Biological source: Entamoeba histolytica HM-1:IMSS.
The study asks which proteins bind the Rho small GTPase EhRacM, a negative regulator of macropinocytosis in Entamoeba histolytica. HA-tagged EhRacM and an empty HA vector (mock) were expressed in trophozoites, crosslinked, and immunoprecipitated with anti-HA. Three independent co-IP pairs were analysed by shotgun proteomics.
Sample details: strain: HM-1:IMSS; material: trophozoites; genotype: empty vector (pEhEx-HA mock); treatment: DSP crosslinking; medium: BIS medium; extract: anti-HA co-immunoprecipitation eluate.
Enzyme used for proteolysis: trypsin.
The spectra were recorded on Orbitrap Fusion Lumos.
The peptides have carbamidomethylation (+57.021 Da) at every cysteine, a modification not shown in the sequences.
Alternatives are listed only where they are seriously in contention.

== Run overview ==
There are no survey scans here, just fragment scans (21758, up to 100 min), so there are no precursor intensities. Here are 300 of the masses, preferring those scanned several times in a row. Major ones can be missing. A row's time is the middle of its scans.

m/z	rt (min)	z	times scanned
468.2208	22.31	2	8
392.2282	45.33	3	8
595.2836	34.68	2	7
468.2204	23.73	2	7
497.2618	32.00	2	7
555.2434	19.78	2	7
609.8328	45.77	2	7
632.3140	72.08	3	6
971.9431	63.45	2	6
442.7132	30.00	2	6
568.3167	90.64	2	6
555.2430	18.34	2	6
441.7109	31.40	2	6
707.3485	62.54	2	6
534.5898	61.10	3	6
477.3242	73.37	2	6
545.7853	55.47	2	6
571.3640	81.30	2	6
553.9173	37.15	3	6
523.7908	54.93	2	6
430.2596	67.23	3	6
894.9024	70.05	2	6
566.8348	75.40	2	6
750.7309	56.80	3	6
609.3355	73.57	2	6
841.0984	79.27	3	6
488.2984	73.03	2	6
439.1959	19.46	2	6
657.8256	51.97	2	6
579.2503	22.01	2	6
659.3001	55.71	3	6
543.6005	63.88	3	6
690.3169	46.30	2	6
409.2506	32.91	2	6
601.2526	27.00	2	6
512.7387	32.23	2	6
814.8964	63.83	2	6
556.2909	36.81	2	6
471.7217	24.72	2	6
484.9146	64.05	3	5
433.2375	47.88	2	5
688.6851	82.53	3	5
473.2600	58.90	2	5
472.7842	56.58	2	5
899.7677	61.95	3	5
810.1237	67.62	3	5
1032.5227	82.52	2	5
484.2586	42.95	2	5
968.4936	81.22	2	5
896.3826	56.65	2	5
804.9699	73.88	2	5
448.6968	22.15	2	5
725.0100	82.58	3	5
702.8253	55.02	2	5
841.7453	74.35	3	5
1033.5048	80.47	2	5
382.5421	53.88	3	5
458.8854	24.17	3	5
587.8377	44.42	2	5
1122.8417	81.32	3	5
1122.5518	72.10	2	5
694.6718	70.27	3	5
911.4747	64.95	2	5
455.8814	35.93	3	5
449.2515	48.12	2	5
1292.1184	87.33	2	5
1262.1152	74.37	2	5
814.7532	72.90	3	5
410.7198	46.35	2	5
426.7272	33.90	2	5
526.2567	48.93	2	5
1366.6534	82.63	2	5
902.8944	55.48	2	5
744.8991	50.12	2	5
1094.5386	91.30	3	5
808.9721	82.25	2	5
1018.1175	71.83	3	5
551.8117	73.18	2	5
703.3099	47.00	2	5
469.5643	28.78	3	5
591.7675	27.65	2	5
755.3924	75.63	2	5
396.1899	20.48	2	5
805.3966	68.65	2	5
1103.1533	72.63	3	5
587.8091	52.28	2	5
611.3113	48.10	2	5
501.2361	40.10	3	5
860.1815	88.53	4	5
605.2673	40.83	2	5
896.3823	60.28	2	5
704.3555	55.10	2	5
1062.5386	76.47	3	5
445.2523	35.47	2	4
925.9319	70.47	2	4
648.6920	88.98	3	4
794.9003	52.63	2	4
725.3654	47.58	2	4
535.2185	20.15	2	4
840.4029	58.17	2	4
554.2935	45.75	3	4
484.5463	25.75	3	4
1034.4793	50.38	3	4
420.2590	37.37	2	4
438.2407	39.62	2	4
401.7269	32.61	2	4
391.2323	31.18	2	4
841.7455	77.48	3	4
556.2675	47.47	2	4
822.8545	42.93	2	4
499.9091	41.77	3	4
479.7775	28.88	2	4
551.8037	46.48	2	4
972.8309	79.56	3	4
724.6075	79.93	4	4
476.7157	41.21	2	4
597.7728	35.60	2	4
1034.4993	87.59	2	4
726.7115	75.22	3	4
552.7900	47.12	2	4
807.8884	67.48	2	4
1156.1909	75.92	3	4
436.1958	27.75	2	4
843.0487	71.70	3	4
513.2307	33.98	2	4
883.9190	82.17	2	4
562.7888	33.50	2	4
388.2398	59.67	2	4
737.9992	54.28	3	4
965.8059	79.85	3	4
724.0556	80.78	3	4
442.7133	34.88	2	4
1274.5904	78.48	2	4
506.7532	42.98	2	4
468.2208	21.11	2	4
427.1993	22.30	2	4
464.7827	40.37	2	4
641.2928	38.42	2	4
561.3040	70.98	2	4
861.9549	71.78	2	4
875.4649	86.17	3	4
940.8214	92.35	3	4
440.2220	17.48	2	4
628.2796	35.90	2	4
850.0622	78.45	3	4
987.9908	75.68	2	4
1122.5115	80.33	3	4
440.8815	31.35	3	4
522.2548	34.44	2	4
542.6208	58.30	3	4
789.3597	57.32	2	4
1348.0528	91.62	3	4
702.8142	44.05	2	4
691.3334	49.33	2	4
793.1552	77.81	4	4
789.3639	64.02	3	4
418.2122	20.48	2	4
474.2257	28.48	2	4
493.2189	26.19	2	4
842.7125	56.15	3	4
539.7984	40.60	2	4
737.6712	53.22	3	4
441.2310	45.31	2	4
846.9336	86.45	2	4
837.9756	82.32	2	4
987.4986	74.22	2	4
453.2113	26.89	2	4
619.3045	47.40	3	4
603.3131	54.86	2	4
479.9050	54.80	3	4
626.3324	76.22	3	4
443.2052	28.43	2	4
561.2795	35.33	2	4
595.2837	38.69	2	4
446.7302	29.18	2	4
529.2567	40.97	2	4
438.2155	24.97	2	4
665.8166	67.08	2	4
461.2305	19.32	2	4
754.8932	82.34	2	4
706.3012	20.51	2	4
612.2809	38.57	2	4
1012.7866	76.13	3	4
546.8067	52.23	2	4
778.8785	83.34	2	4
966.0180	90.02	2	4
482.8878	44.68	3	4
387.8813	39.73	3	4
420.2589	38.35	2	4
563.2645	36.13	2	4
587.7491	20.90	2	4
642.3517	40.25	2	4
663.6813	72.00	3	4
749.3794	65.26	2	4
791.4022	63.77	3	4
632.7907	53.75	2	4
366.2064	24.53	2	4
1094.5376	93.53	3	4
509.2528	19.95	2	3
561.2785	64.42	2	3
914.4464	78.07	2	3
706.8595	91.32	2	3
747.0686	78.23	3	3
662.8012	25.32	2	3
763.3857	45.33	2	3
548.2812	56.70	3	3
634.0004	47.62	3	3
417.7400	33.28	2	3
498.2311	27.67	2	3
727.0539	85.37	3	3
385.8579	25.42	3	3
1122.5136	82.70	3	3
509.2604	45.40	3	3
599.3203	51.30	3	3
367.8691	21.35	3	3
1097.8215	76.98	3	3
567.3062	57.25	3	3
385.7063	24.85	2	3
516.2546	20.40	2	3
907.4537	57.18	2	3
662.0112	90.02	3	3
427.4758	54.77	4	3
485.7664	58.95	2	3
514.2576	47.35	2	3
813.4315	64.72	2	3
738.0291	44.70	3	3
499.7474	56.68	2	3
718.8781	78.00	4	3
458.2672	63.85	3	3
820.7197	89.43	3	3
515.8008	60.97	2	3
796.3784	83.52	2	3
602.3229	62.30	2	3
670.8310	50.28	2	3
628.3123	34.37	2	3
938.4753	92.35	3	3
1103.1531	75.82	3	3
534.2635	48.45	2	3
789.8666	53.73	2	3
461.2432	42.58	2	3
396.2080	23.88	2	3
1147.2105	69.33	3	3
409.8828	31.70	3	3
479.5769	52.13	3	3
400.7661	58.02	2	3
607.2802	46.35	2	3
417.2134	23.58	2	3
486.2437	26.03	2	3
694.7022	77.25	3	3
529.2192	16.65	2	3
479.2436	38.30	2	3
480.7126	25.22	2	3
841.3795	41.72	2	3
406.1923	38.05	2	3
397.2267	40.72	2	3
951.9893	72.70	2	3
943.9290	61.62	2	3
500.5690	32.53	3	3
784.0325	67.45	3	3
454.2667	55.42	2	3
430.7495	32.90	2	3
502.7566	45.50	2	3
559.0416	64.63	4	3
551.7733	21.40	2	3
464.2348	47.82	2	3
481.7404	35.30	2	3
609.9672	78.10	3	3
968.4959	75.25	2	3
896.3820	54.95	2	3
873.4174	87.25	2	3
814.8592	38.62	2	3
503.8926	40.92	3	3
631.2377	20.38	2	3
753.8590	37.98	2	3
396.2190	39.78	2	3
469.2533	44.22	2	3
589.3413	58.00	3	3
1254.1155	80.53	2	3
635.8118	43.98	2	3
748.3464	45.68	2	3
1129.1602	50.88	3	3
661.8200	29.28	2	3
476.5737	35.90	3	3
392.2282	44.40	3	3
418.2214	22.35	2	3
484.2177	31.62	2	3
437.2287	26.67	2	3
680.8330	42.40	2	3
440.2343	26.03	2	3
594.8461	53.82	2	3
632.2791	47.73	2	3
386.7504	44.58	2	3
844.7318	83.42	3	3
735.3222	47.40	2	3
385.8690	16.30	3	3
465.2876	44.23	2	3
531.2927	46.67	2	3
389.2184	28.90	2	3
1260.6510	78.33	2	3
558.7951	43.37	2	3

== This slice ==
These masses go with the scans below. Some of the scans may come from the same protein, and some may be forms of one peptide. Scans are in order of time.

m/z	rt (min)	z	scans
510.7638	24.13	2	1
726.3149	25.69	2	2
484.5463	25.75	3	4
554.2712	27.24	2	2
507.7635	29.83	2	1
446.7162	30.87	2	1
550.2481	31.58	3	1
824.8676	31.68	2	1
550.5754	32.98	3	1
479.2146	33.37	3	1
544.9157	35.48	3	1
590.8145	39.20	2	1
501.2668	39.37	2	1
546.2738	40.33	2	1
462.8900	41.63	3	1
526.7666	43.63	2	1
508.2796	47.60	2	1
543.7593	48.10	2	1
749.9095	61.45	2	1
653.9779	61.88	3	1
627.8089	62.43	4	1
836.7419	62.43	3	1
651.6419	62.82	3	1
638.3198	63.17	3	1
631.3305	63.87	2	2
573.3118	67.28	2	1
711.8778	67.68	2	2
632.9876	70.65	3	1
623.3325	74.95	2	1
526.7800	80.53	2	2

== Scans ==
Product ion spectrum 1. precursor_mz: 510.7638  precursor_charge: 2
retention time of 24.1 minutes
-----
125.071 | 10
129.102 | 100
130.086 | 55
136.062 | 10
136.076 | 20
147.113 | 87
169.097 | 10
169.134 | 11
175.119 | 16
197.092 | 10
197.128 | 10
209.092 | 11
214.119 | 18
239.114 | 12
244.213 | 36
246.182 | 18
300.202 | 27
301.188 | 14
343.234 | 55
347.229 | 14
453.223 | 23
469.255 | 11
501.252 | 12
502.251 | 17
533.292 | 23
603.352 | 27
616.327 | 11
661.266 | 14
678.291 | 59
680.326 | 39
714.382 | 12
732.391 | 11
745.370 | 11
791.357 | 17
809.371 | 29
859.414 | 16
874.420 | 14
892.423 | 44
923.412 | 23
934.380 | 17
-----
Identified fragments: 147.113 y1, 246.182 y2, 343.234 y3, 603.352 y5, 732.391 y6, 892.423 y7, 678.291 b5, 874.420 b7, 129.102 y1-H2O, 130.086 y1-NH3, 714.382 y6-H2O, 661.266 b5-NH3, 502.251 p-NH3++, 169.134 internal PV-CO, 197.128 internal PV, 136.076 imm. Y
Best candidate: KCEPYPVK, probability 99%
Source protein: Calponin homology domain protein, putative (EHI_199000, C4LWU6)
Likely co-fragmented peptide: VNEM(ox)GESLK, charge 2, m/z 511.75; its peaks: 214.119 b2, 347.229 y3, 533.292 y5, 680.326 y6, 809.371 y7, 923.412 y8

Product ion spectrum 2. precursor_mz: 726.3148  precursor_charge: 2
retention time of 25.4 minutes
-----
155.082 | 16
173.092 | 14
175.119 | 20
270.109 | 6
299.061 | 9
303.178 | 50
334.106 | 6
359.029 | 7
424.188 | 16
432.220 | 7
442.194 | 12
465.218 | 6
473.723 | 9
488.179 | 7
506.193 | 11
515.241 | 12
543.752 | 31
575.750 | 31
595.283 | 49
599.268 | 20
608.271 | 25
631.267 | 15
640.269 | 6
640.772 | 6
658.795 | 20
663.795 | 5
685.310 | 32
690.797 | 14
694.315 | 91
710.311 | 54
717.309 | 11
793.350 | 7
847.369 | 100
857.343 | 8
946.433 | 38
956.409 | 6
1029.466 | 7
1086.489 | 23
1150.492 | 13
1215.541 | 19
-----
Identified fragments: 175.119 y1, 303.178 y2, 432.220 y3, 595.283 y4, 710.311 y5, 847.369 y6, 424.188 y6++, 946.433 y7, 473.723 y7++, 1150.492 y9, 575.750 y9++, 640.269 y10++, 690.797 y11++, 173.092 b2, 506.193 b5, 857.343 b8, 1086.489 y9-CH4SO, 543.752 y9-CH4SO++, 1215.541 y10-CH4SO, 608.271 y10-CH4SO++, 631.267 y10-H2O++, 658.795 y11-CH4SO++, 155.082 b2-H2O, 442.194 b5-CH4SO, 488.179 b5-H2O, 793.350 b8-CH4SO, 956.409 b9-CH4SO, 694.315 p-CH4SO++, 717.309 p-H2O++, 334.106 internal EGM(ox), 640.772 y10++ iso1
Best candidate: ATEGM(ox)VHDYEQR, probability 99%
Source protein: Calponin homology domain protein, putative (EHI_199000, C4LWU6)

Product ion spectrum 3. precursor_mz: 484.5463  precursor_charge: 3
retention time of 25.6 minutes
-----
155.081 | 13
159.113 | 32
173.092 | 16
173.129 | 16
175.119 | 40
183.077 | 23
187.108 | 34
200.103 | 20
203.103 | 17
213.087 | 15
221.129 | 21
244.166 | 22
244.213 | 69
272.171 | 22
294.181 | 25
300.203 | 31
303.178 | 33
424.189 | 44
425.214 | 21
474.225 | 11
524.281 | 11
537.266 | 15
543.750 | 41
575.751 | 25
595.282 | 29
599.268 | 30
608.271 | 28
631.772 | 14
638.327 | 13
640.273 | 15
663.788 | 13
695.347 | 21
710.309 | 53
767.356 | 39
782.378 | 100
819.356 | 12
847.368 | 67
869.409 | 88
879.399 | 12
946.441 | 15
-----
Same neutral mass as scan 2, at another charge and at about the same time. Shared peaks include that scan's y2, y4, y5, y6, y6++, y7, y9++ and y10++.
Identified fragments: 175.119 y1, 303.178 y2, 595.282 y4, 710.309 y5, 847.368 y6, 424.189 y6++, 946.441 y7, 575.751 y9++, 640.273 y10++, 173.092 b2, 543.750 y9-CH4SO++, 608.271 y10-CH4SO++, 155.081 b2-H2O
Best candidate: ATEGM(ox)VHDYEQR, probability 99%
Source protein: Calponin homology domain protein, putative (EHI_199000, C4LWU6)

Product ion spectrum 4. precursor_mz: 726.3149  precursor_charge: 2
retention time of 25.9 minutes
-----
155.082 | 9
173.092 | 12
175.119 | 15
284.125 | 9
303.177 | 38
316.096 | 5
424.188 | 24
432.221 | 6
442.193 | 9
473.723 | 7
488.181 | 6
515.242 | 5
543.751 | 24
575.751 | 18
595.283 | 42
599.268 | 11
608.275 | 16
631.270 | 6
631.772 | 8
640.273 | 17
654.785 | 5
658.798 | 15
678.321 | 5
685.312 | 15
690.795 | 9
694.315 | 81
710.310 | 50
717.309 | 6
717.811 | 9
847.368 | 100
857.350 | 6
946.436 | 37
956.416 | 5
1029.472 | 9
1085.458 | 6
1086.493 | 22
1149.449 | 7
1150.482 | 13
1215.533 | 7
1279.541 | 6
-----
The same precursor as scan 2. Recurring here: scan 2's y5, y6, y6++, y7, y7++, y9++, y10++ and y11++.
Identified fragments: 175.119 y1, 303.177 y2, 432.221 y3, 595.283 y4, 710.310 y5, 847.368 y6, 424.188 y6++, 946.436 y7, 473.723 y7++, 575.751 y9++, 1279.541 y10, 640.273 y10++, 690.795 y11++, 173.092 b2, 857.350 b8, 1149.449 b10, 1029.472 y8-CH4SO, 1086.493 y9-CH4SO, 543.751 y9-CH4SO++, 1215.533 y10-CH4SO, 608.275 y10-CH4SO++, 631.270 y10-H2O++, 658.798 y11-CH4SO++, 155.082 b2-H2O, 284.125 b3-H2O, 442.193 b5-CH4SO, 488.181 b5-H2O, 678.321 b7-CH4SO, 956.416 b9-CH4SO, 1085.458 b10-CH4SO, 694.315 p-CH4SO++, 717.309 p-H2O++, 631.772 y10-H2O++ iso1, 717.811 p-H2O++ iso1
Best candidate: ATEGM(ox)VHDYEQR, probability 99%
Source protein: Calponin homology domain protein, putative (EHI_199000, C4LWU6)

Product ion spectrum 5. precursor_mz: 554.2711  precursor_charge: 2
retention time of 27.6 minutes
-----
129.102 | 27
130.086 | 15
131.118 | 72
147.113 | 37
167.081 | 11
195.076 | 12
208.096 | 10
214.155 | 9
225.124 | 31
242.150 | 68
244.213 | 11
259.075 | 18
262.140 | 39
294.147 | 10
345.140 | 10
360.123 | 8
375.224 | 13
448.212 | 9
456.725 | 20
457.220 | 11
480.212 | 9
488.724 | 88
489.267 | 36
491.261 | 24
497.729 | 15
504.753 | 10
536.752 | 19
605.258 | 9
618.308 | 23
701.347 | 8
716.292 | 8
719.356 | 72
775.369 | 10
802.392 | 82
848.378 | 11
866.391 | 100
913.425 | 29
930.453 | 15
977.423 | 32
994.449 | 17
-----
Identified fragments: 147.113 y1, 262.140 y2, 375.224 y3, 489.267 y4, 618.308 y5, 719.356 y6, 866.391 y7, 994.449 y8, 497.729 y8++, 242.150 b2, 129.102 y1-H2O, 130.086 y1-NH3, 701.347 y6-H2O, 802.392 y7-CH4SO, 848.378 y7-H2O, 930.453 y8-CH4SO, 977.423 y8-NH3, 488.724 y8-H2O++, 225.124 b2-NH3, 716.292 b6-NH3, 214.155 a2, 345.140 internal TEN
Best candidate: IQM(ox)TENLDK, probability 99%
Source protein: Calponin homology domain protein, putative (EHI_199000, C4LWU6)

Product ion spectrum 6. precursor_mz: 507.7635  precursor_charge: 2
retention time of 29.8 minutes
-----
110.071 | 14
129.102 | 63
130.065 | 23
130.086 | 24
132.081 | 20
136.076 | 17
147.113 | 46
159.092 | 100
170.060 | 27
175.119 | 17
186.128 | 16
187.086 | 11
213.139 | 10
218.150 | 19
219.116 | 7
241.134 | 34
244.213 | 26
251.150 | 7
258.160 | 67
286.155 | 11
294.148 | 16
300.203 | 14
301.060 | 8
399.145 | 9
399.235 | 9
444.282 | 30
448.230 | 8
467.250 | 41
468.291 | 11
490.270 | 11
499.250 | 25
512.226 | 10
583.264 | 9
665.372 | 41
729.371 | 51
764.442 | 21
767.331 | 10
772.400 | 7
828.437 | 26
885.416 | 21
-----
Identified fragments: 147.113 y1, 218.150 y2, 468.291 y4, 729.371 y6, 828.437 y7, 286.155 b2, 129.102 y1-H2O, 130.086 y1-NH3, 665.372 y6-CH4SO, 764.442 y7-CH4SO, 258.160 a2, 499.250 p-NH3++, 251.150 internal HL, 399.145 internal NM(ox)H, 512.226 internal NM(ox)HL, 110.071 imm. H, 159.092 imm. W
Best candidate: WVNM(ox)HLAK, probability 99%
Source protein: Calponin homology domain protein, putative (EHI_199000, C4LWU6)

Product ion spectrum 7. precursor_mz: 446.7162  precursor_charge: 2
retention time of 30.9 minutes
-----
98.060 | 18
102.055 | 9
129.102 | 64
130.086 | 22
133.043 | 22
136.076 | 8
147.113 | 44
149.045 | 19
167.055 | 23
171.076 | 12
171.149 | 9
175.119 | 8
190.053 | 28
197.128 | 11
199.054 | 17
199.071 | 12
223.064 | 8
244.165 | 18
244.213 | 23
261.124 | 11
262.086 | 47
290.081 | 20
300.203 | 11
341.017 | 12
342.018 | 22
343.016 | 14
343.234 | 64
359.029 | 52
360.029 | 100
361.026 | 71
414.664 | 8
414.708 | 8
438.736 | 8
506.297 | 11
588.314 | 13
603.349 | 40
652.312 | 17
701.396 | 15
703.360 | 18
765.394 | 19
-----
Relative to scan 1, this peptide measures about 128.10 Da lighter. The peaks in common include that scan's y1, y3 and y5.
Identified fragments: 147.113 y1, 343.234 y3, 506.297 y4, 603.349 y5, 290.081 b2, 129.102 y1-H2O, 130.086 y1-NH3, 133.043 a1, 262.086 a2, 102.055 imm. E, 136.076 imm. Y
Best candidate: CEPYPVK, probability 99%
Source protein: Calponin homology domain protein, putative (EHI_199000, C4LWU6)

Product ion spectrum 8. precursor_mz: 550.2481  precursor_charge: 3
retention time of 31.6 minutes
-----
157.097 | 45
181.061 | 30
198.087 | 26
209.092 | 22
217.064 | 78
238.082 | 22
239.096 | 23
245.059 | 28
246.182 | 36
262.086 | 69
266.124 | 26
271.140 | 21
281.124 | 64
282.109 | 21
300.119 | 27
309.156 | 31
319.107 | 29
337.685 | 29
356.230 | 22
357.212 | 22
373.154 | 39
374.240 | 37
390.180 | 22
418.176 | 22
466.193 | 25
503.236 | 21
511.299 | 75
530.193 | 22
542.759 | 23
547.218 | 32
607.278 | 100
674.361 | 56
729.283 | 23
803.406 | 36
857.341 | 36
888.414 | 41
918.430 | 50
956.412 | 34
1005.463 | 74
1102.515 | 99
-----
Identified fragments: 246.182 y2, 374.240 y3, 511.299 y4, 674.361 y5, 337.685 y5++, 803.406 y6, 918.430 y7, 1005.463 y8, 503.236 y8++, 1102.515 y9, 262.086 b2, 319.107 b3, 418.176 b4, 547.218 b5, 356.230 y3-H2O, 357.212 y3-NH3, 542.759 y9-H2O++, 607.278 y10-H2O++, 198.087 b2-CH4SO, 245.059 b2-NH3, 530.193 b5-NH3, 390.180 a4, 157.097 internal GV, 266.124 internal HQ, 271.140 internal NGV, 282.109 internal PSD-H2O, 300.119 internal PSD, 729.283 internal PSDEYH
Best candidate: M(ox)NGVEPSDEYHQVK, probability 99%
Source protein: Calponin homology domain protein, putative (EHI_199000, C4LWU6)

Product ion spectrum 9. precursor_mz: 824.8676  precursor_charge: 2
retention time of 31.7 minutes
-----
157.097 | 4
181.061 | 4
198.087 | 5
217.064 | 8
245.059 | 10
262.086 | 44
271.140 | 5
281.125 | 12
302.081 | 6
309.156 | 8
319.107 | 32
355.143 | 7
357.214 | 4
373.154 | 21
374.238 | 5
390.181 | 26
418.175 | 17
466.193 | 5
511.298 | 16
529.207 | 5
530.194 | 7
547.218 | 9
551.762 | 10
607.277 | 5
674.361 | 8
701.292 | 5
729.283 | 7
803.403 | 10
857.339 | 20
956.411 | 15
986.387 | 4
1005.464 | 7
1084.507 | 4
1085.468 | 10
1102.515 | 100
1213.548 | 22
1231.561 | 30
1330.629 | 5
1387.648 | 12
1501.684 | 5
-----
The same neutral mass as scan 8, in a different charge state and at about the same time. Recurring here: that scan's b4, b5, y3, y4, y5, y6, y8 and y9.
Identified fragments: 374.238 y3, 511.298 y4, 674.361 y5, 803.403 y6, 1005.464 y8, 1102.515 y9, 551.762 y9++, 1231.561 y10, 1330.629 y11, 1387.648 y12, 1501.684 y13, 262.086 b2, 319.107 b3, 418.175 b4, 547.218 b5, 357.214 y3-NH3, 1084.507 y9-H2O, 1213.548 y10-H2O, 607.277 y10-H2O++, 198.087 b2-CH4SO, 245.059 b2-NH3, 302.081 b3-NH3, 529.207 b5-H2O, 530.194 b5-NH3, 390.181 a4, 157.097 internal GV, 271.140 internal NGV, 729.283 internal PSDEYH
Best candidate: M(ox)NGVEPSDEYHQVK, probability 99%
Source protein: Calponin homology domain protein, putative (EHI_199000, C4LWU6)

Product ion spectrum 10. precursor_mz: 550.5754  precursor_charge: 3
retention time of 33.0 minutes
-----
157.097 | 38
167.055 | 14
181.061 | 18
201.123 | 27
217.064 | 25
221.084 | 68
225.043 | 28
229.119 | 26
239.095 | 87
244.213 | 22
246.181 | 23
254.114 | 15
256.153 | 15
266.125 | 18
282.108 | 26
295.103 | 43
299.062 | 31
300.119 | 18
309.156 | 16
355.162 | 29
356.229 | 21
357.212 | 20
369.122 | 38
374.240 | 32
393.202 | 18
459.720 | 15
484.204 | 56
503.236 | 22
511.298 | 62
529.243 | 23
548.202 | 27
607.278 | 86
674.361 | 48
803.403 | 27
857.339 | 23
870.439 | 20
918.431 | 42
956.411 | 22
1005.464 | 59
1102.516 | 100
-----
Compared with scan 8, this peptide measures about 0.98 Da heavier. The peaks in common include scan 8's y3, y4, y5, y6, y7, y8, y8++ and y9. Moved by the same mass: scan 8's b5 to 548.202.
Identified fragments: 246.181 y2, 374.240 y3, 511.298 y4, 256.153 y4++, 674.361 y5, 803.403 y6, 918.431 y7, 459.720 y7++, 1005.464 y8, 503.236 y8++, 1102.516 y9, 548.202 b5, 356.229 y3-H2O, 357.212 y3-NH3, 393.202 y6-H2O++, 607.278 y10-H2O++, 355.162 b4-CH4SO, 484.204 b5-CH4SO, 529.243 p-CH4SO+++, 157.097 internal GV, 201.123 internal VE-CO, 229.119 internal VE, 266.125 internal HQ, 282.108 internal PSD-H2O, 300.119 internal PSD
Best candidate: M(ox)N(deam)GVEPSDEYHQVK, probability 95%
Source protein: Calponin homology domain protein, putative (EHI_199000, C4LWU6)

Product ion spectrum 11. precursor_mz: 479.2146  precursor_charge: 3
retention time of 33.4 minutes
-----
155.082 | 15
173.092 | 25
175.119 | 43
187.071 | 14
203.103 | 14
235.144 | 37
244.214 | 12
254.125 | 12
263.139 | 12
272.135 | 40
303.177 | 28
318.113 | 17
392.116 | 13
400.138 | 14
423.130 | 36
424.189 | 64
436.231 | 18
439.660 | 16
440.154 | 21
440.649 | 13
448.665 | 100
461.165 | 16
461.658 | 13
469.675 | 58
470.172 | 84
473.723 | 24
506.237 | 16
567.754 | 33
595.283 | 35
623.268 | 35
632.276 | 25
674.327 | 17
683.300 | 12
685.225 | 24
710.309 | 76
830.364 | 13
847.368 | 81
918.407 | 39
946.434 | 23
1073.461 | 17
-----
Compared with scan 2, the neutral mass is about 15.99 Da lighter. Recurring here: scan 2's y1, y2, y4, y5, y6, y6++, y7 and y7++. Moved by the same mass, divided by the ion's charge: scan 2's y9++ to 567.754, y10++ to 632.276.
Identified fragments: 175.119 y1, 303.177 y2, 595.283 y4, 710.309 y5, 847.368 y6, 424.189 y6++, 946.434 y7, 473.723 y7++, 567.754 y9++, 632.276 y10++, 173.092 b2, 623.268 y10-H2O++, 155.082 b2-H2O, 187.071 internal EG, 318.113 internal EGM
Best candidate: ATEGMVHDYEQR, probability 99%
Source protein: Calponin homology domain protein, putative (EHI_199000, C4LWU6)

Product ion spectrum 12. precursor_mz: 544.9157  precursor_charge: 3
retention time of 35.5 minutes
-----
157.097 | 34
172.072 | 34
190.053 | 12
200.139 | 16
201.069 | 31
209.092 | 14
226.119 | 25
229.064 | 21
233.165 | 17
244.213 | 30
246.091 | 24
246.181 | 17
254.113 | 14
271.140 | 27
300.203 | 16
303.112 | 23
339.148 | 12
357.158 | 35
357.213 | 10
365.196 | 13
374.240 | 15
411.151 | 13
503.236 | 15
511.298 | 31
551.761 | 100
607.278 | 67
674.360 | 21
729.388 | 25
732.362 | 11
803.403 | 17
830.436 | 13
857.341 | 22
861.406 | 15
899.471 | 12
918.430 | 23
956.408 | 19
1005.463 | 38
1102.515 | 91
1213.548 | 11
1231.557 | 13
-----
Compared with scan 9, this peptide measures about 16.00 Da lighter. Recurring here: that scan's y3, y4, y5, y6, y8, y9, y9++ and y10. Moved by the same mass: that scan's b2 to 246.091, b3 to 303.112.
Identified fragments: 246.181 y2, 374.240 y3, 511.298 y4, 674.360 y5, 803.403 y6, 918.430 y7, 1005.463 y8, 503.236 y8++, 1102.515 y9, 551.761 y9++, 1231.557 y10, 246.091 b2, 303.112 b3, 357.213 y3-NH3, 1213.548 y10-H2O, 607.278 y10-H2O++, 229.064 b2-NH3, 157.097 internal GV, 172.072 internal NG, 271.140 internal NGV
Best candidate: MNGVEPSDEYHQVK, probability 99%
Source protein: Calponin homology domain protein, putative (EHI_199000, C4LWU6)

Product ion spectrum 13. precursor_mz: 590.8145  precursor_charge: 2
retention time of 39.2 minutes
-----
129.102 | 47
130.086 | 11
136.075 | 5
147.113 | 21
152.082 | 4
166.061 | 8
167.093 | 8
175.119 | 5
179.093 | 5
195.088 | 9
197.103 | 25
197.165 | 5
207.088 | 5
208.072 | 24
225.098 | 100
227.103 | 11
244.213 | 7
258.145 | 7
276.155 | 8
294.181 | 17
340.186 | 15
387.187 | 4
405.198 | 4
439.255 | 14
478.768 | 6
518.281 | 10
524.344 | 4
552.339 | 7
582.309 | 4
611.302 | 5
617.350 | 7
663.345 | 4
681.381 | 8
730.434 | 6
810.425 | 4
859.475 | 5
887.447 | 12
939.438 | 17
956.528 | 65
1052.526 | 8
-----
Identified fragments: 147.113 y1, 294.181 y2, 611.302 y5, 939.438 y8, 1052.526 y9, 887.447 b8, 129.102 y1-H2O, 130.086 y1-NH3
Best candidate: KINDVTTDFK, probability 95%
Source protein: Calponin homology domain protein, putative (EHI_199000, C4LWU6)
Likely co-fragmented peptide: SHPEIVLEEK, charge 2, m/z 590.81; its peaks: 225.098 b2, 276.155 y2, 405.198 y3, 518.281 y4, 617.350 y5, 663.345 b6, 730.434 y6, 859.475 y7, 956.528 y8

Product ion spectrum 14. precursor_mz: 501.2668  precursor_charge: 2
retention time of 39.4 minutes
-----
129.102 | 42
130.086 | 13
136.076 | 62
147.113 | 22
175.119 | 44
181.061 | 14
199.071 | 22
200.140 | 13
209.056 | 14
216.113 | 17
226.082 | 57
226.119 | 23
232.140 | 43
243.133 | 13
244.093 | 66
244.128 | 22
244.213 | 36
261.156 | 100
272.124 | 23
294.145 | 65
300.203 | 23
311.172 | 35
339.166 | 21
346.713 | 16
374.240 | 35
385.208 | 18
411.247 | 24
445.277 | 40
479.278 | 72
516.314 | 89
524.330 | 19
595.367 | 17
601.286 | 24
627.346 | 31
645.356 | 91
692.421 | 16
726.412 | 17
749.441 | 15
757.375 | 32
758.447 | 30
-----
Identified fragments: 147.113 y1, 261.156 y2, 374.240 y3, 445.277 y4, 516.314 y5, 645.356 y6, 758.447 y7, 244.093 b2, 129.102 y1-H2O, 130.086 y1-NH3, 244.128 y2-NH3, 627.346 y6-H2O, 226.082 b2-H2O, 339.166 b3-H2O, 243.133 internal IE, 272.124 internal EAA, 385.208 internal IEAA
Best candidate: ENIEAAINK, probability 99%
Source protein: Calponin homology domain protein, putative (EHI_199000, C4LWU6)
Likely co-fragmented peptide: EEYDESGPAIVHR, charge 3, m/z 501.24; its peaks: 175.119 y1, 411.247 y3, 524.330 y4, 595.367 y5, 692.421 y6, 749.441 y7

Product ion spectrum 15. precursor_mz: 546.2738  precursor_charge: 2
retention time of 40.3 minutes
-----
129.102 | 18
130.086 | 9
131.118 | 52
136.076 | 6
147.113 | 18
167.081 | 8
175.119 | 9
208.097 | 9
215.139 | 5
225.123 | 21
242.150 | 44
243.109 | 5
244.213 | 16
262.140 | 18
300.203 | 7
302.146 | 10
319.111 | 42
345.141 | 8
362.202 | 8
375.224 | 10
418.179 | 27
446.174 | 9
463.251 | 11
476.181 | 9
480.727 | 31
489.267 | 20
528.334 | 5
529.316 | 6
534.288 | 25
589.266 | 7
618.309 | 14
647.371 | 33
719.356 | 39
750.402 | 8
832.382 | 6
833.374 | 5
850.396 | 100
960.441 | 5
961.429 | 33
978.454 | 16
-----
Against scan 5, the neutral mass is about 15.99 Da lighter. Shared peaks include scan 5's b2, y1, y2, y3, y4, y5 and y6. Moved by the same mass: that scan's y7 to 850.396, y8 to 978.454.
Identified fragments: 147.113 y1, 262.140 y2, 375.224 y3, 489.267 y4, 618.309 y5, 719.356 y6, 850.396 y7, 978.454 y8, 242.150 b2, 129.102 y1-H2O, 130.086 y1-NH3, 832.382 y7-H2O, 833.374 y7-NH3, 960.441 y8-H2O, 961.429 y8-NH3, 480.727 y8-H2O++, 225.123 b2-NH3, 345.141 internal TEN, 476.181 internal MTEN
Best candidate: IQMTENLDK, probability 99%
Source protein: Calponin homology domain protein, putative (EHI_199000, C4LWU6)

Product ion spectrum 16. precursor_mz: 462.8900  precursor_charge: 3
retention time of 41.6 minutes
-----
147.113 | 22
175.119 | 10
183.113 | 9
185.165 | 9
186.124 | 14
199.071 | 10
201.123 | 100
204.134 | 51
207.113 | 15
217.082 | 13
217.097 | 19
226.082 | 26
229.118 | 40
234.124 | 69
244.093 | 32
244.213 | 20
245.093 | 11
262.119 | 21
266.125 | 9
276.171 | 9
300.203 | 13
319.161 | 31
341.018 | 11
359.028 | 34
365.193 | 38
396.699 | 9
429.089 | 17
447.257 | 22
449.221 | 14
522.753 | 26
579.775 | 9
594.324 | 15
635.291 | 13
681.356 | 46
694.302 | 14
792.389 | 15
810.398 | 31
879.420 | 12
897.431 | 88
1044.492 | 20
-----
Identified fragments: 147.113 y1, 204.134 y2, 319.161 y3, 447.257 y4, 594.324 y5, 681.356 y6, 810.398 y7, 897.431 y8, 449.221 y8++, 1044.492 y9, 522.753 y9++, 579.775 y10++, 229.118 b2, 186.124 y2-H2O, 792.389 y7-H2O, 396.699 y7-H2O++, 879.420 y8-H2O, 635.291 y11-H2O++, 201.123 a2, 199.071 internal SE-H2O, 217.082 internal SE, 226.082 internal EN-H2O, 234.124 internal NF-CO, 244.093 internal EN, 262.119 internal NF, 276.171 internal FK
Best candidate: VENFSESFKDGK, probability 99%
Source protein: Calponin homology domain protein, putative (EHI_199000, C4LWU6)

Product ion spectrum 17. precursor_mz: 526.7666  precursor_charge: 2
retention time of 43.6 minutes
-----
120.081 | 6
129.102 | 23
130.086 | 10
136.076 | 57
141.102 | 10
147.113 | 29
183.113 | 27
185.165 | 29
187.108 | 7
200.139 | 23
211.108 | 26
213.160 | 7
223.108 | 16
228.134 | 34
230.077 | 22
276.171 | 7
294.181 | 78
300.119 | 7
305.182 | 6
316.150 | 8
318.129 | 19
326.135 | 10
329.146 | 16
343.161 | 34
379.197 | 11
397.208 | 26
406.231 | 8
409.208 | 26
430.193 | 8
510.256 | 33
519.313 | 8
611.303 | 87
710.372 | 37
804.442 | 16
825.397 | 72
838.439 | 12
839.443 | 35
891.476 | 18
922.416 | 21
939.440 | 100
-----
Relative to scan 13, the neutral mass is about 128.10 Da lighter. Shared peaks include that scan's y1, y2, y5 and y8.
Identified fragments: 147.113 y1, 294.181 y2, 409.208 y3, 510.256 y4, 611.303 y5, 710.372 y6, 825.397 y7, 939.440 y8, 228.134 b2, 343.161 b3, 129.102 y1-H2O, 130.086 y1-NH3, 276.171 y2-H2O, 922.416 y8-NH3, 211.108 b2-NH3, 326.135 b3-NH3, 200.139 a2, 230.077 internal ND, 300.119 internal TTD-H2O, 316.150 internal DVT, 318.129 internal TTD, 329.146 internal NDV, 430.193 internal NDVT, 120.081 imm. F
Best candidate: INDVTTDFK, probability 99%
Source protein: Calponin homology domain protein, putative (EHI_199000, C4LWU6)

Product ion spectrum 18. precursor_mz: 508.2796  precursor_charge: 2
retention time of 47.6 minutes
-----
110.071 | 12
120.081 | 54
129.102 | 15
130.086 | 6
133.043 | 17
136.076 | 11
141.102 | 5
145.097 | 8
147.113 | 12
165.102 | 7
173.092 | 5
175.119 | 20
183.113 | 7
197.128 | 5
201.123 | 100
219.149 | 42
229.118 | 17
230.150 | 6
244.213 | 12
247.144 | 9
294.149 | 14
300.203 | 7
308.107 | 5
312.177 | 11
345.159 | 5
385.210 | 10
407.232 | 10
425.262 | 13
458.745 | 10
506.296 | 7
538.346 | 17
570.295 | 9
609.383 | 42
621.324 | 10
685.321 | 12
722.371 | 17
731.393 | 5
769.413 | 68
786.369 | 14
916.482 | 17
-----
Identified fragments: 175.119 y1, 312.177 y2, 425.262 y3, 538.346 y4, 609.383 y5, 769.413 y6, 385.210 y6++, 916.482 y7, 458.745 y7++, 247.144 b2, 219.149 a2, 308.107 internal FC, 345.159 internal CAL, 110.071 imm. H, 120.081 imm. F, 133.043 imm. C(cam)
Best candidate: VFCALIHR, probability 99%
Source protein: Calponin homology domain protein, putative (EHI_199000, C4LWU6)

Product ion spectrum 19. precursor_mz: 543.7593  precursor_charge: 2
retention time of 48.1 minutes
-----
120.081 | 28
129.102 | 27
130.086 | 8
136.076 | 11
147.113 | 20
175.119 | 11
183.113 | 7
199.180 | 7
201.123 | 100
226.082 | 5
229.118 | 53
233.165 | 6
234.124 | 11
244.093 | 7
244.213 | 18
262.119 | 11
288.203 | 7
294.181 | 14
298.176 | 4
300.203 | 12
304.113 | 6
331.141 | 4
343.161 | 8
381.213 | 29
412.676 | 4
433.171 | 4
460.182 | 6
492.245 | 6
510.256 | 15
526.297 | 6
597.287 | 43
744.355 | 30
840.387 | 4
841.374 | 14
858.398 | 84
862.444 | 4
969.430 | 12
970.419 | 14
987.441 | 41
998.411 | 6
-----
Against scan 16, this peptide measures about 300.14 Da lighter. The peaks in common include scan 16's b2 and y1. Moved by the same mass: scan 16's y5 to 294.181 (y2 here), y6 to 381.213 (y3 here), y7 to 510.256 (y4 here), y8 to 597.287 (y5 here), y9 to 744.355 (y6 here).
Identified fragments: 147.113 y1, 294.181 y2, 381.213 y3, 510.256 y4, 597.287 y5, 744.355 y6, 858.398 y7, 987.441 y8, 229.118 b2, 343.161 b3, 129.102 y1-H2O, 130.086 y1-NH3, 492.245 y4-H2O, 840.387 y7-H2O, 841.374 y7-NH3, 969.430 y8-H2O, 970.419 y8-NH3, 201.123 a2, 226.082 internal EN-H2O, 234.124 internal NF-CO, 244.093 internal EN, 262.119 internal NF, 304.113 internal SES, 120.081 imm. F
Best candidate: VENFSESFK, probability 99%
Source protein: Calponin homology domain protein, putative (EHI_199000, C4LWU6)

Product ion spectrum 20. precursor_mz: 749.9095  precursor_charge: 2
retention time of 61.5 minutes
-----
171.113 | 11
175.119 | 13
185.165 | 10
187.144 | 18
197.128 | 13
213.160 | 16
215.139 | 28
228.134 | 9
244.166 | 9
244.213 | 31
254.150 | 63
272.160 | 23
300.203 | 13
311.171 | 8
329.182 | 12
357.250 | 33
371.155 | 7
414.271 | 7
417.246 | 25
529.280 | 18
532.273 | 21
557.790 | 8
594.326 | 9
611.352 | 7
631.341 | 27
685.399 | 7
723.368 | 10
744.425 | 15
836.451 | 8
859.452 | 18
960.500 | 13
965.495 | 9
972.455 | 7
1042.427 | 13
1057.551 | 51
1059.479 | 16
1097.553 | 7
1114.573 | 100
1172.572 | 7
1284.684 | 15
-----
Identified fragments: 417.246 y4, 532.273 y5, 631.341 y6, 744.425 y7, 859.452 y8, 960.500 y9, 1057.551 y10, 529.280 y10++, 1114.573 y11, 557.790 y11++, 1284.684 y13, 215.139 b2, 272.160 b3, 1097.553 y11-NH3, 197.128 b2-H2O, 254.150 b3-H2O, 187.144 a2, 244.166 a3, 171.113 internal GI, 185.165 internal IV-CO, 213.160 internal IV, 228.134 internal GIG, 329.182 internal TGIG, 371.155 internal GPTD
Best candidate: LTGIGPTDIVDGNVK, probability 99%
Source protein: Calponin homology domain protein, putative (EHI_199000, C4LWU6)

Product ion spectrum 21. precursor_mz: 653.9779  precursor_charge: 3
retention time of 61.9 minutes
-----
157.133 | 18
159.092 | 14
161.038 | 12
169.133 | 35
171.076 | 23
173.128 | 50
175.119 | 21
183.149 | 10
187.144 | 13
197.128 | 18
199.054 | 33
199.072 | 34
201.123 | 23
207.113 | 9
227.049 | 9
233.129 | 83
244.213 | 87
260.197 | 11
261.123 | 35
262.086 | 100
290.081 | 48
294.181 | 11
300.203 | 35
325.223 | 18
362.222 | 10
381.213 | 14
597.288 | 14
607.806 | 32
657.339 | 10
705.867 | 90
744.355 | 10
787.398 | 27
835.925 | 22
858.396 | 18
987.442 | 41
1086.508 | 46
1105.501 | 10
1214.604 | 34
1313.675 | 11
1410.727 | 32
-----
Against scan 19, this peptide measures about 873.41 Da heavier. Recurring here: scan 19's y2, y3, y5, y6, y7 and y8.
Identified fragments: 294.181 y2, 381.213 y3, 597.288 y5, 744.355 y6, 858.396 y7, 987.442 y8, 1086.508 y9, 1214.604 y10, 607.806 y10++, 1313.675 y11, 657.339 y11++, 1410.727 y12, 705.867 y12++, 787.398 y13++, 835.925 y14++, 290.081 b2, 262.086 a2, 169.133 internal PV-CO, 197.128 internal PV, 233.129 internal PY-CO, 261.123 internal PY, 325.223 internal PVK
Best candidate: CEPYPVKVENFSESFK, probability 99%
Source protein: Calponin homology domain protein, putative (EHI_199000, C4LWU6)

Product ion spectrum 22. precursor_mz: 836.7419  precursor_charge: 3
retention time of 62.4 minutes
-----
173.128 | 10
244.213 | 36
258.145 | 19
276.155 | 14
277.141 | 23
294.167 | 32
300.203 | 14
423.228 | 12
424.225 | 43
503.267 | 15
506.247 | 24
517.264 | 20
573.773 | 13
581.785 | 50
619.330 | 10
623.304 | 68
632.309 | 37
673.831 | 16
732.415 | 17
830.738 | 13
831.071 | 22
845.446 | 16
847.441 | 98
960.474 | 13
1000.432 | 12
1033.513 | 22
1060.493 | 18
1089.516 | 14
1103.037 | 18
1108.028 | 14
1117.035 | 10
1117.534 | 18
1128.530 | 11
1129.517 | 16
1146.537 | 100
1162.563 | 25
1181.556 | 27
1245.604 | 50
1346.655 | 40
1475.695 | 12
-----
Identified fragments: 276.155 y2, 845.446 y7, 423.228 y7++, 960.474 y8, 1089.516 y9, 1146.537 y10, 573.773 y10++, 1245.604 y11, 623.304 y11++, 1346.655 y12, 673.831 y12++, 1475.695 y13, 1108.028 y19++, 294.167 b2, 506.247 b4, 619.330 b5, 732.415 b6, 847.441 b7, 424.225 b7++, 1033.513 b8, 517.264 b8++, 1162.563 b9, 581.785 b9++, 632.309 b10++, 1060.493 b18++, 1117.035 b19++, 1181.556 b20++, 258.145 y2-H2O, 1128.530 y10-H2O, 1129.517 y10-NH3, 277.141 b2-NH3, 830.738 p-H2O+++, 831.071 p-NH3+++, 1117.534 b19++ iso1
Best candidate: HRPDLLDWETVGEDDRANLEK, probability 99%
Source protein: Calponin homology domain protein, putative (EHI_199000, C4LWU6)

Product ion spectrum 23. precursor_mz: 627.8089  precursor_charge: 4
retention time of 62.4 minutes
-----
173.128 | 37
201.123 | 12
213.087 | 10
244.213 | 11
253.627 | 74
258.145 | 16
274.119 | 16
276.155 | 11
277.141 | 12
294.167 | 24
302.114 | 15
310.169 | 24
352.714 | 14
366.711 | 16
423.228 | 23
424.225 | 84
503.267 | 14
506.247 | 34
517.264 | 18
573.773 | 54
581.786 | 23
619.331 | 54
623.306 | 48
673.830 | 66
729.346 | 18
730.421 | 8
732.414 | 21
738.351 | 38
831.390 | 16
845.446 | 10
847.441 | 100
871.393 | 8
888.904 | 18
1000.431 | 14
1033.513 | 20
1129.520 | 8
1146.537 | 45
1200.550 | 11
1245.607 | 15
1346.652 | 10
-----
The same neutral mass as scan 22, at another charge and at about the same time. The peaks in common include that scan's y7, y7++, y10, y10++, y11, y11++, y12 and y12++.
Identified fragments: 276.155 y2, 730.421 y6, 845.446 y7, 423.228 y7++, 1146.537 y10, 573.773 y10++, 1245.607 y11, 623.306 y11++, 1346.652 y12, 673.830 y12++, 738.351 y13++, 831.390 y14++, 888.904 y15++, 294.167 b2, 506.247 b4, 253.627 b4++, 619.331 b5, 310.169 b5++, 732.414 b6, 366.711 b6++, 847.441 b7, 424.225 b7++, 1033.513 b8, 517.264 b8++, 581.786 b9++, 258.145 y2-H2O, 1129.520 y10-NH3, 729.346 y13-H2O++, 277.141 b2-NH3, 173.128 internal TV-CO, 201.123 internal TV, 213.087 internal PD, 274.119 internal DW-CO, 302.114 internal DW
Best candidate: HRPDLLDWETVGEDDRANLEK, probability 99%
Source protein: Calponin homology domain protein, putative (EHI_199000, C4LWU6)

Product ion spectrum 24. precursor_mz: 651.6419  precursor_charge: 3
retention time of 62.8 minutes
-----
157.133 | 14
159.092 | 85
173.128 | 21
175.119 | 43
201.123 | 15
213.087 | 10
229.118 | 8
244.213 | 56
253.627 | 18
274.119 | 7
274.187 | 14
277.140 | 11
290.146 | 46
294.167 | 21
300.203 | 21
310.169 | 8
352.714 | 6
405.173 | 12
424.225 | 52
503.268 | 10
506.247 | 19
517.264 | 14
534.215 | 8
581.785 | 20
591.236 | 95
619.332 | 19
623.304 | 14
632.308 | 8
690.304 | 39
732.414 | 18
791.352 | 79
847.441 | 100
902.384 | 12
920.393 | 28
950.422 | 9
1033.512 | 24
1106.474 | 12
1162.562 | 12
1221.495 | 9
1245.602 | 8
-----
Against scan 22, this peptide measures about 555.30 Da lighter. The peaks in common include scan 22's b6, b7, b7++, b8, b8++, b9, b9++ and b10++. Moved by the same mass: scan 22's y7 to 290.146 (y2 here), y8 to 405.173 (y3 here), y9 to 534.215 (y4 here), y10 to 591.236 (y5 here), y11 to 690.304 (y6 here).
Identified fragments: 175.119 y1, 290.146 y2, 405.173 y3, 534.215 y4, 591.236 y5, 690.304 y6, 791.352 y7, 920.393 y8, 1106.474 y9, 1221.495 y10, 294.167 b2, 506.247 b4, 253.627 b4++, 619.332 b5, 310.169 b5++, 732.414 b6, 847.441 b7, 424.225 b7++, 1033.512 b8, 517.264 b8++, 1162.562 b9, 581.785 b9++, 632.308 b10++, 902.384 y8-H2O, 277.140 b2-NH3, 1245.602 b10-H2O, 623.304 b10-H2O++, 173.128 internal TV-CO, 201.123 internal TV, 213.087 internal PD, 229.118 internal DL, 159.092 imm. W
Best candidate: HRPDLLDWETVGEDDR, probability 99%
Source protein: Calponin homology domain protein, putative (EHI_199000, C4LWU6)

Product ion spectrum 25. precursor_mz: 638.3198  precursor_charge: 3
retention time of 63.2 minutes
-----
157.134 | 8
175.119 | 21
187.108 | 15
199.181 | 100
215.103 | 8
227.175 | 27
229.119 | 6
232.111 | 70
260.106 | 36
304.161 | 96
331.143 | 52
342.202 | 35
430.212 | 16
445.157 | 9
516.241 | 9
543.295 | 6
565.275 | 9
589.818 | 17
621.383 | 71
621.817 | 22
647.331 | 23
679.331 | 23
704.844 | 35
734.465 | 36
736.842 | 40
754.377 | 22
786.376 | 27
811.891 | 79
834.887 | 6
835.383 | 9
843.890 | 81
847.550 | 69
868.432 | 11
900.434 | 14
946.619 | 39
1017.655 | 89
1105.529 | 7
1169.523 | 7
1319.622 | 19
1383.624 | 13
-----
Identified fragments: 175.119 y1, 304.161 y2, 516.241 y4, 565.275 y9++, 621.817 y10++, 679.331 y11++, 736.842 y12++, 786.376 y13++, 843.890 y14++, 900.434 y15++, 227.175 b2, 342.202 b3, 589.818 y10-CH4SO++, 647.331 y11-CH4SO++, 704.844 y12-CH4SO++, 754.377 y13-CH4SO++, 811.891 y14-CH4SO++, 834.887 y14-H2O++, 835.383 y14-NH3++, 868.432 y15-CH4SO++, 199.181 a2, 187.108 internal DV-CO, 215.103 internal DV, 229.119 internal LD, 445.157 internal DVDD
Best candidate: LLDVDDIVNM(ox)PRPDER, probability 99%
Source protein: Calponin homology domain protein, putative (EHI_199000, C4LWU6)
Likely co-fragmented peptide: CVAVLLPHVIR, charge 2, m/z 638.88; its peaks: 260.106 b2, 331.143 b3, 430.212 b4, 543.295 b5, 621.383 y5, 734.465 y6, 847.550 y7, 946.619 y8, 1017.655 y9

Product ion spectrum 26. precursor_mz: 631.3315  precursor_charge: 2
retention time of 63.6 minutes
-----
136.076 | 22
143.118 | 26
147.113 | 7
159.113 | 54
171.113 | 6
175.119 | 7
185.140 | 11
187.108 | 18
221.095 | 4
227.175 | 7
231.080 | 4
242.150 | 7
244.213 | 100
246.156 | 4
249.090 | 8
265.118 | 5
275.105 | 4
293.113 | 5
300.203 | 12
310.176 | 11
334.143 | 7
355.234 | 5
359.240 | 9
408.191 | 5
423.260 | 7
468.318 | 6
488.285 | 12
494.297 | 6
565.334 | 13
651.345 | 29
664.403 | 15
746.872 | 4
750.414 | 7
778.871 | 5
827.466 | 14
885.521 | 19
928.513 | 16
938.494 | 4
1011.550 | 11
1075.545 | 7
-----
Identified fragments: 147.113 y1, 310.176 y2, 423.260 y3, 494.297 y4, 565.334 y5, 664.403 y6, 827.466 y7, 928.513 y8, 1075.545 y9, 187.108 b2, 334.143 b3, 1011.550 y9-CH4SO, 159.113 a2, 242.150 internal VAA, 355.234 internal VAAL, 136.076 imm. Y
Best candidate: SVM(ox)TYVAALYK, probability 99%
Source protein: Calponin homology domain protein, putative (EHI_199000, C4LWU6)

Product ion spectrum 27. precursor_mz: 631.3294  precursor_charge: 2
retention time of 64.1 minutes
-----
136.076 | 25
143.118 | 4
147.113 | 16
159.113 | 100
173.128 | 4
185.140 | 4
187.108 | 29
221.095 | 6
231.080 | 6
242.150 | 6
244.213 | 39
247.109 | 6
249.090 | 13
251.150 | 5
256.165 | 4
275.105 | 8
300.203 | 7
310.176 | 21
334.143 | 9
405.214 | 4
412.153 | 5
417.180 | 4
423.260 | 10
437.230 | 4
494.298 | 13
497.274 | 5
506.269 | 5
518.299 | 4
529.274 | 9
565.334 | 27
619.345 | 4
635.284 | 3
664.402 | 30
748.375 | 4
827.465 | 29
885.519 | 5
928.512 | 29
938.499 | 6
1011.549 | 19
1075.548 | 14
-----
Same precursor as scan 26 and at about the same time. The peaks in common include that scan's y2, y3, y4, y5, y6, y7, y8 and y9.
Identified fragments: 147.113 y1, 310.176 y2, 423.260 y3, 494.298 y4, 565.334 y5, 664.402 y6, 827.465 y7, 928.512 y8, 1075.548 y9, 187.108 b2, 334.143 b3, 1011.549 y9-CH4SO, 529.274 y9-H2O++, 417.180 b4-H2O, 159.113 a2, 221.095 internal M(ox)T-CO, 231.080 internal M(ox)T-H2O, 242.150 internal VAA, 247.109 internal VM(ox), 249.090 internal M(ox)T, 256.165 internal AAL, 405.214 internal YVAA, 412.153 internal M(ox)TY, 136.076 imm. Y
Best candidate: SVM(ox)TYVAALYK, probability 99%
Source protein: Calponin homology domain protein, putative (EHI_199000, C4LWU6)

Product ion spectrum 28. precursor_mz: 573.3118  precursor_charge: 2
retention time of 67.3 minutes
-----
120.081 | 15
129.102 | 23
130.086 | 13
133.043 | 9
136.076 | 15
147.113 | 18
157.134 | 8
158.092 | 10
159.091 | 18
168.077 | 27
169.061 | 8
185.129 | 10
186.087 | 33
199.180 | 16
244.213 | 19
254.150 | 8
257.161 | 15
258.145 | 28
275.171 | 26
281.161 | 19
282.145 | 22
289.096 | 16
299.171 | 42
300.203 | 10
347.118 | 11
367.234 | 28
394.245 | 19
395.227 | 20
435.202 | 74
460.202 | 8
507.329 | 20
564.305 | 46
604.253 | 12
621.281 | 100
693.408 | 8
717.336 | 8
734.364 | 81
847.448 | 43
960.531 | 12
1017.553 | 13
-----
Identified fragments: 147.113 y1, 275.171 y2, 435.202 y3, 621.281 y4, 734.364 y5, 847.448 y6, 960.531 y7, 1017.553 y8, 186.087 b2, 299.171 b3, 129.102 y1-H2O, 130.086 y1-NH3, 257.161 y2-H2O, 258.145 y2-NH3, 604.253 y4-NH3, 717.336 y5-NH3, 168.077 b2-H2O, 169.061 b2-NH3, 281.161 b3-H2O, 282.145 b3-NH3, 394.245 b4-H2O, 395.227 b4-NH3, 507.329 b5-H2O, 693.408 b6-H2O, 158.092 a2, 564.305 p-H2O++, 289.096 internal CQ, 347.118 internal WC, 460.202 internal LWC, 133.043 imm. C(cam), 159.091 imm. W
Best candidate: QGLLLWCQK, probability 99%
Source protein: Calponin homology domain protein, putative (EHI_199000, C4LWU6)

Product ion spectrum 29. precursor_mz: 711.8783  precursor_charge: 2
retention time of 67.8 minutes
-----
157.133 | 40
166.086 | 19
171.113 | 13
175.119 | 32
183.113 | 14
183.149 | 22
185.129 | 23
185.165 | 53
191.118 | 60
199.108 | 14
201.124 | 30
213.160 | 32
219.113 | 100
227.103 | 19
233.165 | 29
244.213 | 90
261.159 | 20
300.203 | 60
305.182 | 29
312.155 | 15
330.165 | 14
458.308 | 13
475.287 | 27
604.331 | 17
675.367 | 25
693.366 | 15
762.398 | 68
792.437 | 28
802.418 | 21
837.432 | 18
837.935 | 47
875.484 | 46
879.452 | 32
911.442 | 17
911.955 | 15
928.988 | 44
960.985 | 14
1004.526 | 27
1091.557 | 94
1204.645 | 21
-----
Identified fragments: 305.182 y3, 475.287 y5, 604.331 y6, 675.367 y7, 762.398 y8, 875.484 y9, 1004.526 y10, 1091.557 y11, 1204.645 y12, 219.113 b2, 201.124 y2-NH3, 191.118 a2, 157.133 internal AI-CO, 171.113 internal GL, 185.129 internal AI, 312.155 internal ISE-H2O, 330.165 internal ISE
Best candidate: FAISELSAEGLSAK, probability 99%
Source protein: Calponin homology domain protein, putative (EHI_199000, C4LWU6)

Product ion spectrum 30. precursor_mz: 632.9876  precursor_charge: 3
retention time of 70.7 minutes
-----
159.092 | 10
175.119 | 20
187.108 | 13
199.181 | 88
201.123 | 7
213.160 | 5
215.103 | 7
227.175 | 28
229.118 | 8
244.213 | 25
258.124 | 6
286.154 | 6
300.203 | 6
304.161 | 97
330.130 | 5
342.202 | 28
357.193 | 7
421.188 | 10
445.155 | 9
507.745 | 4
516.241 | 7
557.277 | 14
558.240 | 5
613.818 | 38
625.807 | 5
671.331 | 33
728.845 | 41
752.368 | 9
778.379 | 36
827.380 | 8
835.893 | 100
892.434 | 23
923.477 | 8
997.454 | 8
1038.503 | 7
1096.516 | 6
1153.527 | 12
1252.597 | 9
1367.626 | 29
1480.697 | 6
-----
Against scan 25, this peptide measures about 16.00 Da lighter. The peaks in common include that scan's b2, b3, y1, y2 and y4. Moved by the same mass, divided by the ion's charge: scan 25's y9++ to 557.277, y10++ to 613.818, y12++ to 728.845, y13++ to 778.379, y14++ to 835.893.
Identified fragments: 175.119 y1, 304.161 y2, 516.241 y4, 507.745 y8++, 557.277 y9++, 613.818 y10++, 728.845 y12++, 778.379 y13++, 835.893 y14++, 892.434 y15++, 227.175 b2, 342.202 b3, 286.154 y2-H2O, 752.368 y6-NH3, 997.454 y8-NH3, 1096.516 y9-NH3, 827.380 y14-NH3++, 199.181 a2, 187.108 internal DV-CO, 201.123 internal LD-CO, 213.160 internal IV, 215.103 internal DV, 229.118 internal LD, 330.130 internal DVD, 445.155 internal DVDD
Best candidate: LLDVDDIVNMPRPDER, probability 99%
Source protein: Calponin homology domain protein, putative (EHI_199000, C4LWU6)

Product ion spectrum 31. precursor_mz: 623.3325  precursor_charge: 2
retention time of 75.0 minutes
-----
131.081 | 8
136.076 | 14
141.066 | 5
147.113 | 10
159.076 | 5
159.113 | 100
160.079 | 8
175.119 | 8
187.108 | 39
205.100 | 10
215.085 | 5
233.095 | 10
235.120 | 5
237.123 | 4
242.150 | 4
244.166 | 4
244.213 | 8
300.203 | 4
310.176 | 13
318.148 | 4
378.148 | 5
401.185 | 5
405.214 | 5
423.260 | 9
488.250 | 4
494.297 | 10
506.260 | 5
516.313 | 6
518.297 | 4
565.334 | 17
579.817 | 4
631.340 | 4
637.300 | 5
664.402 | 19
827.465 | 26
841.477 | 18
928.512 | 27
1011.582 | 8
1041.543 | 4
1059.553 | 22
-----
Relative to scan 27, this peptide measures about 15.99 Da lighter. Recurring here: scan 27's y1, y2, y3, y4, y5, y6, y7 and y8. Shifted by that mass: scan 27's b3 to 318.148, y9 to 1059.553.
Identified fragments: 147.113 y1, 310.176 y2, 423.260 y3, 494.297 y4, 565.334 y5, 664.402 y6, 827.465 y7, 928.512 y8, 1059.553 y9, 579.817 y10++, 187.108 b2, 318.148 b3, 1041.543 y9-H2O, 401.185 b4-H2O, 159.113 a2, 205.100 internal MT-CO, 215.085 internal MT-H2O, 233.095 internal MT, 242.150 internal VAA, 405.214 internal YVAA, 136.076 imm. Y
Best candidate: SVMTYVAALYK, probability 99%
Source protein: Calponin homology domain protein, putative (EHI_199000, C4LWU6)
Likely co-fragmented peptide: GTEDFAPHGIPLDLLDR, charge 3, m/z 622.65; its peaks: 159.076 b2, 175.119 y1, 516.313 y4, 631.340 y5, 841.477 y7, 1011.582 y9

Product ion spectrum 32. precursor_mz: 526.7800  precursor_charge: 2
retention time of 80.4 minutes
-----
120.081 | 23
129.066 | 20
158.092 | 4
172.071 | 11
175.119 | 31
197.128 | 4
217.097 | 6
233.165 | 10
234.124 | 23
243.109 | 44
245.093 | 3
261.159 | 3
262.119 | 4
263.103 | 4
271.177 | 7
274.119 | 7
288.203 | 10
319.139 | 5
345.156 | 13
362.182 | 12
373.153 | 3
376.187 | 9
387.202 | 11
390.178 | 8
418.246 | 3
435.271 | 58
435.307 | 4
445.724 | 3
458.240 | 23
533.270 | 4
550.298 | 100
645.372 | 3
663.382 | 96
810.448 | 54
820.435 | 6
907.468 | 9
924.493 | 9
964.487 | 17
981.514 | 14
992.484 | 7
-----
Identified fragments: 175.119 y1, 288.203 y2, 435.271 y3, 550.298 y4, 663.382 y5, 810.448 y6, 924.493 y7, 981.514 y8, 129.066 b2, 243.109 b3, 390.178 b4, 158.092 y1-NH3, 271.177 y2-NH3, 418.246 y3-NH3, 533.270 y4-NH3, 645.372 y5-H2O, 907.468 y7-NH3, 964.487 y8-NH3, 373.153 b4-NH3, 362.182 a4, 172.071 internal GN, 233.165 internal FL-CO, 234.124 internal NF-CO, 261.159 internal FL, 262.119 internal NF, 263.103 internal DF, 319.139 internal GNF, 376.187 internal FLD, 120.081 imm. F
Best candidate: AGNFLDFLR, probability 99%
Source protein: Calponin homology domain protein, putative (EHI_199000, C4LWU6)

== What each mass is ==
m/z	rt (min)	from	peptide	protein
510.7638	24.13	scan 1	KCEPYPVK	Calponin homology domain protein, putative (C4LWU6)
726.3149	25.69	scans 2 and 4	ATEGM(ox)VHDYEQR	Calponin homology domain protein, putative (C4LWU6)
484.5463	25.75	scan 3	ATEGM(ox)VHDYEQR	Calponin homology domain protein, putative (C4LWU6)
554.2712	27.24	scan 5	IQM(ox)TENLDK	Calponin homology domain protein, putative (C4LWU6)
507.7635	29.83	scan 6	WVNM(ox)HLAK	Calponin homology domain protein, putative (C4LWU6)
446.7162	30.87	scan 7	CEPYPVK	Calponin homology domain protein, putative (C4LWU6)
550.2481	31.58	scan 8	M(ox)NGVEPSDEYHQVK	Calponin homology domain protein, putative (C4LWU6)
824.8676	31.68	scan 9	M(ox)NGVEPSDEYHQVK	Calponin homology domain protein, putative (C4LWU6)
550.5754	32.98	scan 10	M(ox)N(deam)GVEPSDEYHQVK	Calponin homology domain protein, putative (C4LWU6)
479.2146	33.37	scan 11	ATEGMVHDYEQR	Calponin homology domain protein, putative (C4LWU6)
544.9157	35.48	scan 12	MNGVEPSDEYHQVK	Calponin homology domain protein, putative (C4LWU6)
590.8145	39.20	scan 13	KINDVTTDFK	Calponin homology domain protein, putative (C4LWU6)
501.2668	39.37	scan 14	ENIEAAINK	Calponin homology domain protein, putative (C4LWU6)
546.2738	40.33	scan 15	IQMTENLDK	Calponin homology domain protein, putative (C4LWU6)
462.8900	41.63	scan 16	VENFSESFKDGK	Calponin homology domain protein, putative (C4LWU6)
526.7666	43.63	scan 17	INDVTTDFK	Calponin homology domain protein, putative (C4LWU6)
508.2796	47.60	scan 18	VFCALIHR	Calponin homology domain protein, putative (C4LWU6)
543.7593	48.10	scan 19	VENFSESFK	Calponin homology domain protein, putative (C4LWU6)
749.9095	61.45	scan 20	LTGIGPTDIVDGNVK	Calponin homology domain protein, putative (C4LWU6)
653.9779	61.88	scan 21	CEPYPVKVENFSESFK	Calponin homology domain protein, putative (C4LWU6)
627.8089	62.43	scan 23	HRPDLLDWETVGEDDRANLEK	Calponin homology domain protein, putative (C4LWU6)
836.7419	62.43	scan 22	HRPDLLDWETVGEDDRANLEK	Calponin homology domain protein, putative (C4LWU6)
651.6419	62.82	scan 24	HRPDLLDWETVGEDDR	Calponin homology domain protein, putative (C4LWU6)
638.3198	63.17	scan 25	LLDVDDIVNM(ox)PRPDER	Calponin homology domain protein, putative (C4LWU6)
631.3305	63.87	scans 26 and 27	SVM(ox)TYVAALYK	Calponin homology domain protein, putative (C4LWU6)
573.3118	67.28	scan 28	QGLLLWCQK	Calponin homology domain protein, putative (C4LWU6)
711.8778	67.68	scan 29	FAISELSAEGLSAK	Calponin homology domain protein, putative (C4LWU6)
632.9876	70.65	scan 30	LLDVDDIVNMPRPDER	Calponin homology domain protein, putative (C4LWU6)
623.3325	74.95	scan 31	SVMTYVAALYK	Calponin homology domain protein, putative (C4LWU6)
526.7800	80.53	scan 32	AGNFLDFLR	Calponin homology domain protein, putative (C4LWU6)

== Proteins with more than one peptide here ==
- Scans 1, 2, 3, 4, 5, 6, 7, 8, 9, 10, 11, 12, 13, 14, 15, 16, 17, 18, 19, 20, 21, 22, 23, 24, 25, 26, 27, 28, 29, 30, 31 and 32: 21 peptides of Calponin homology domain protein, putative (EHI_199000, C4LWU6). These scans cover residues 21-28, 32-41, 68-76, 88-102, 115-186, 200-226, 241-261 and 267-289 of its 619 residues.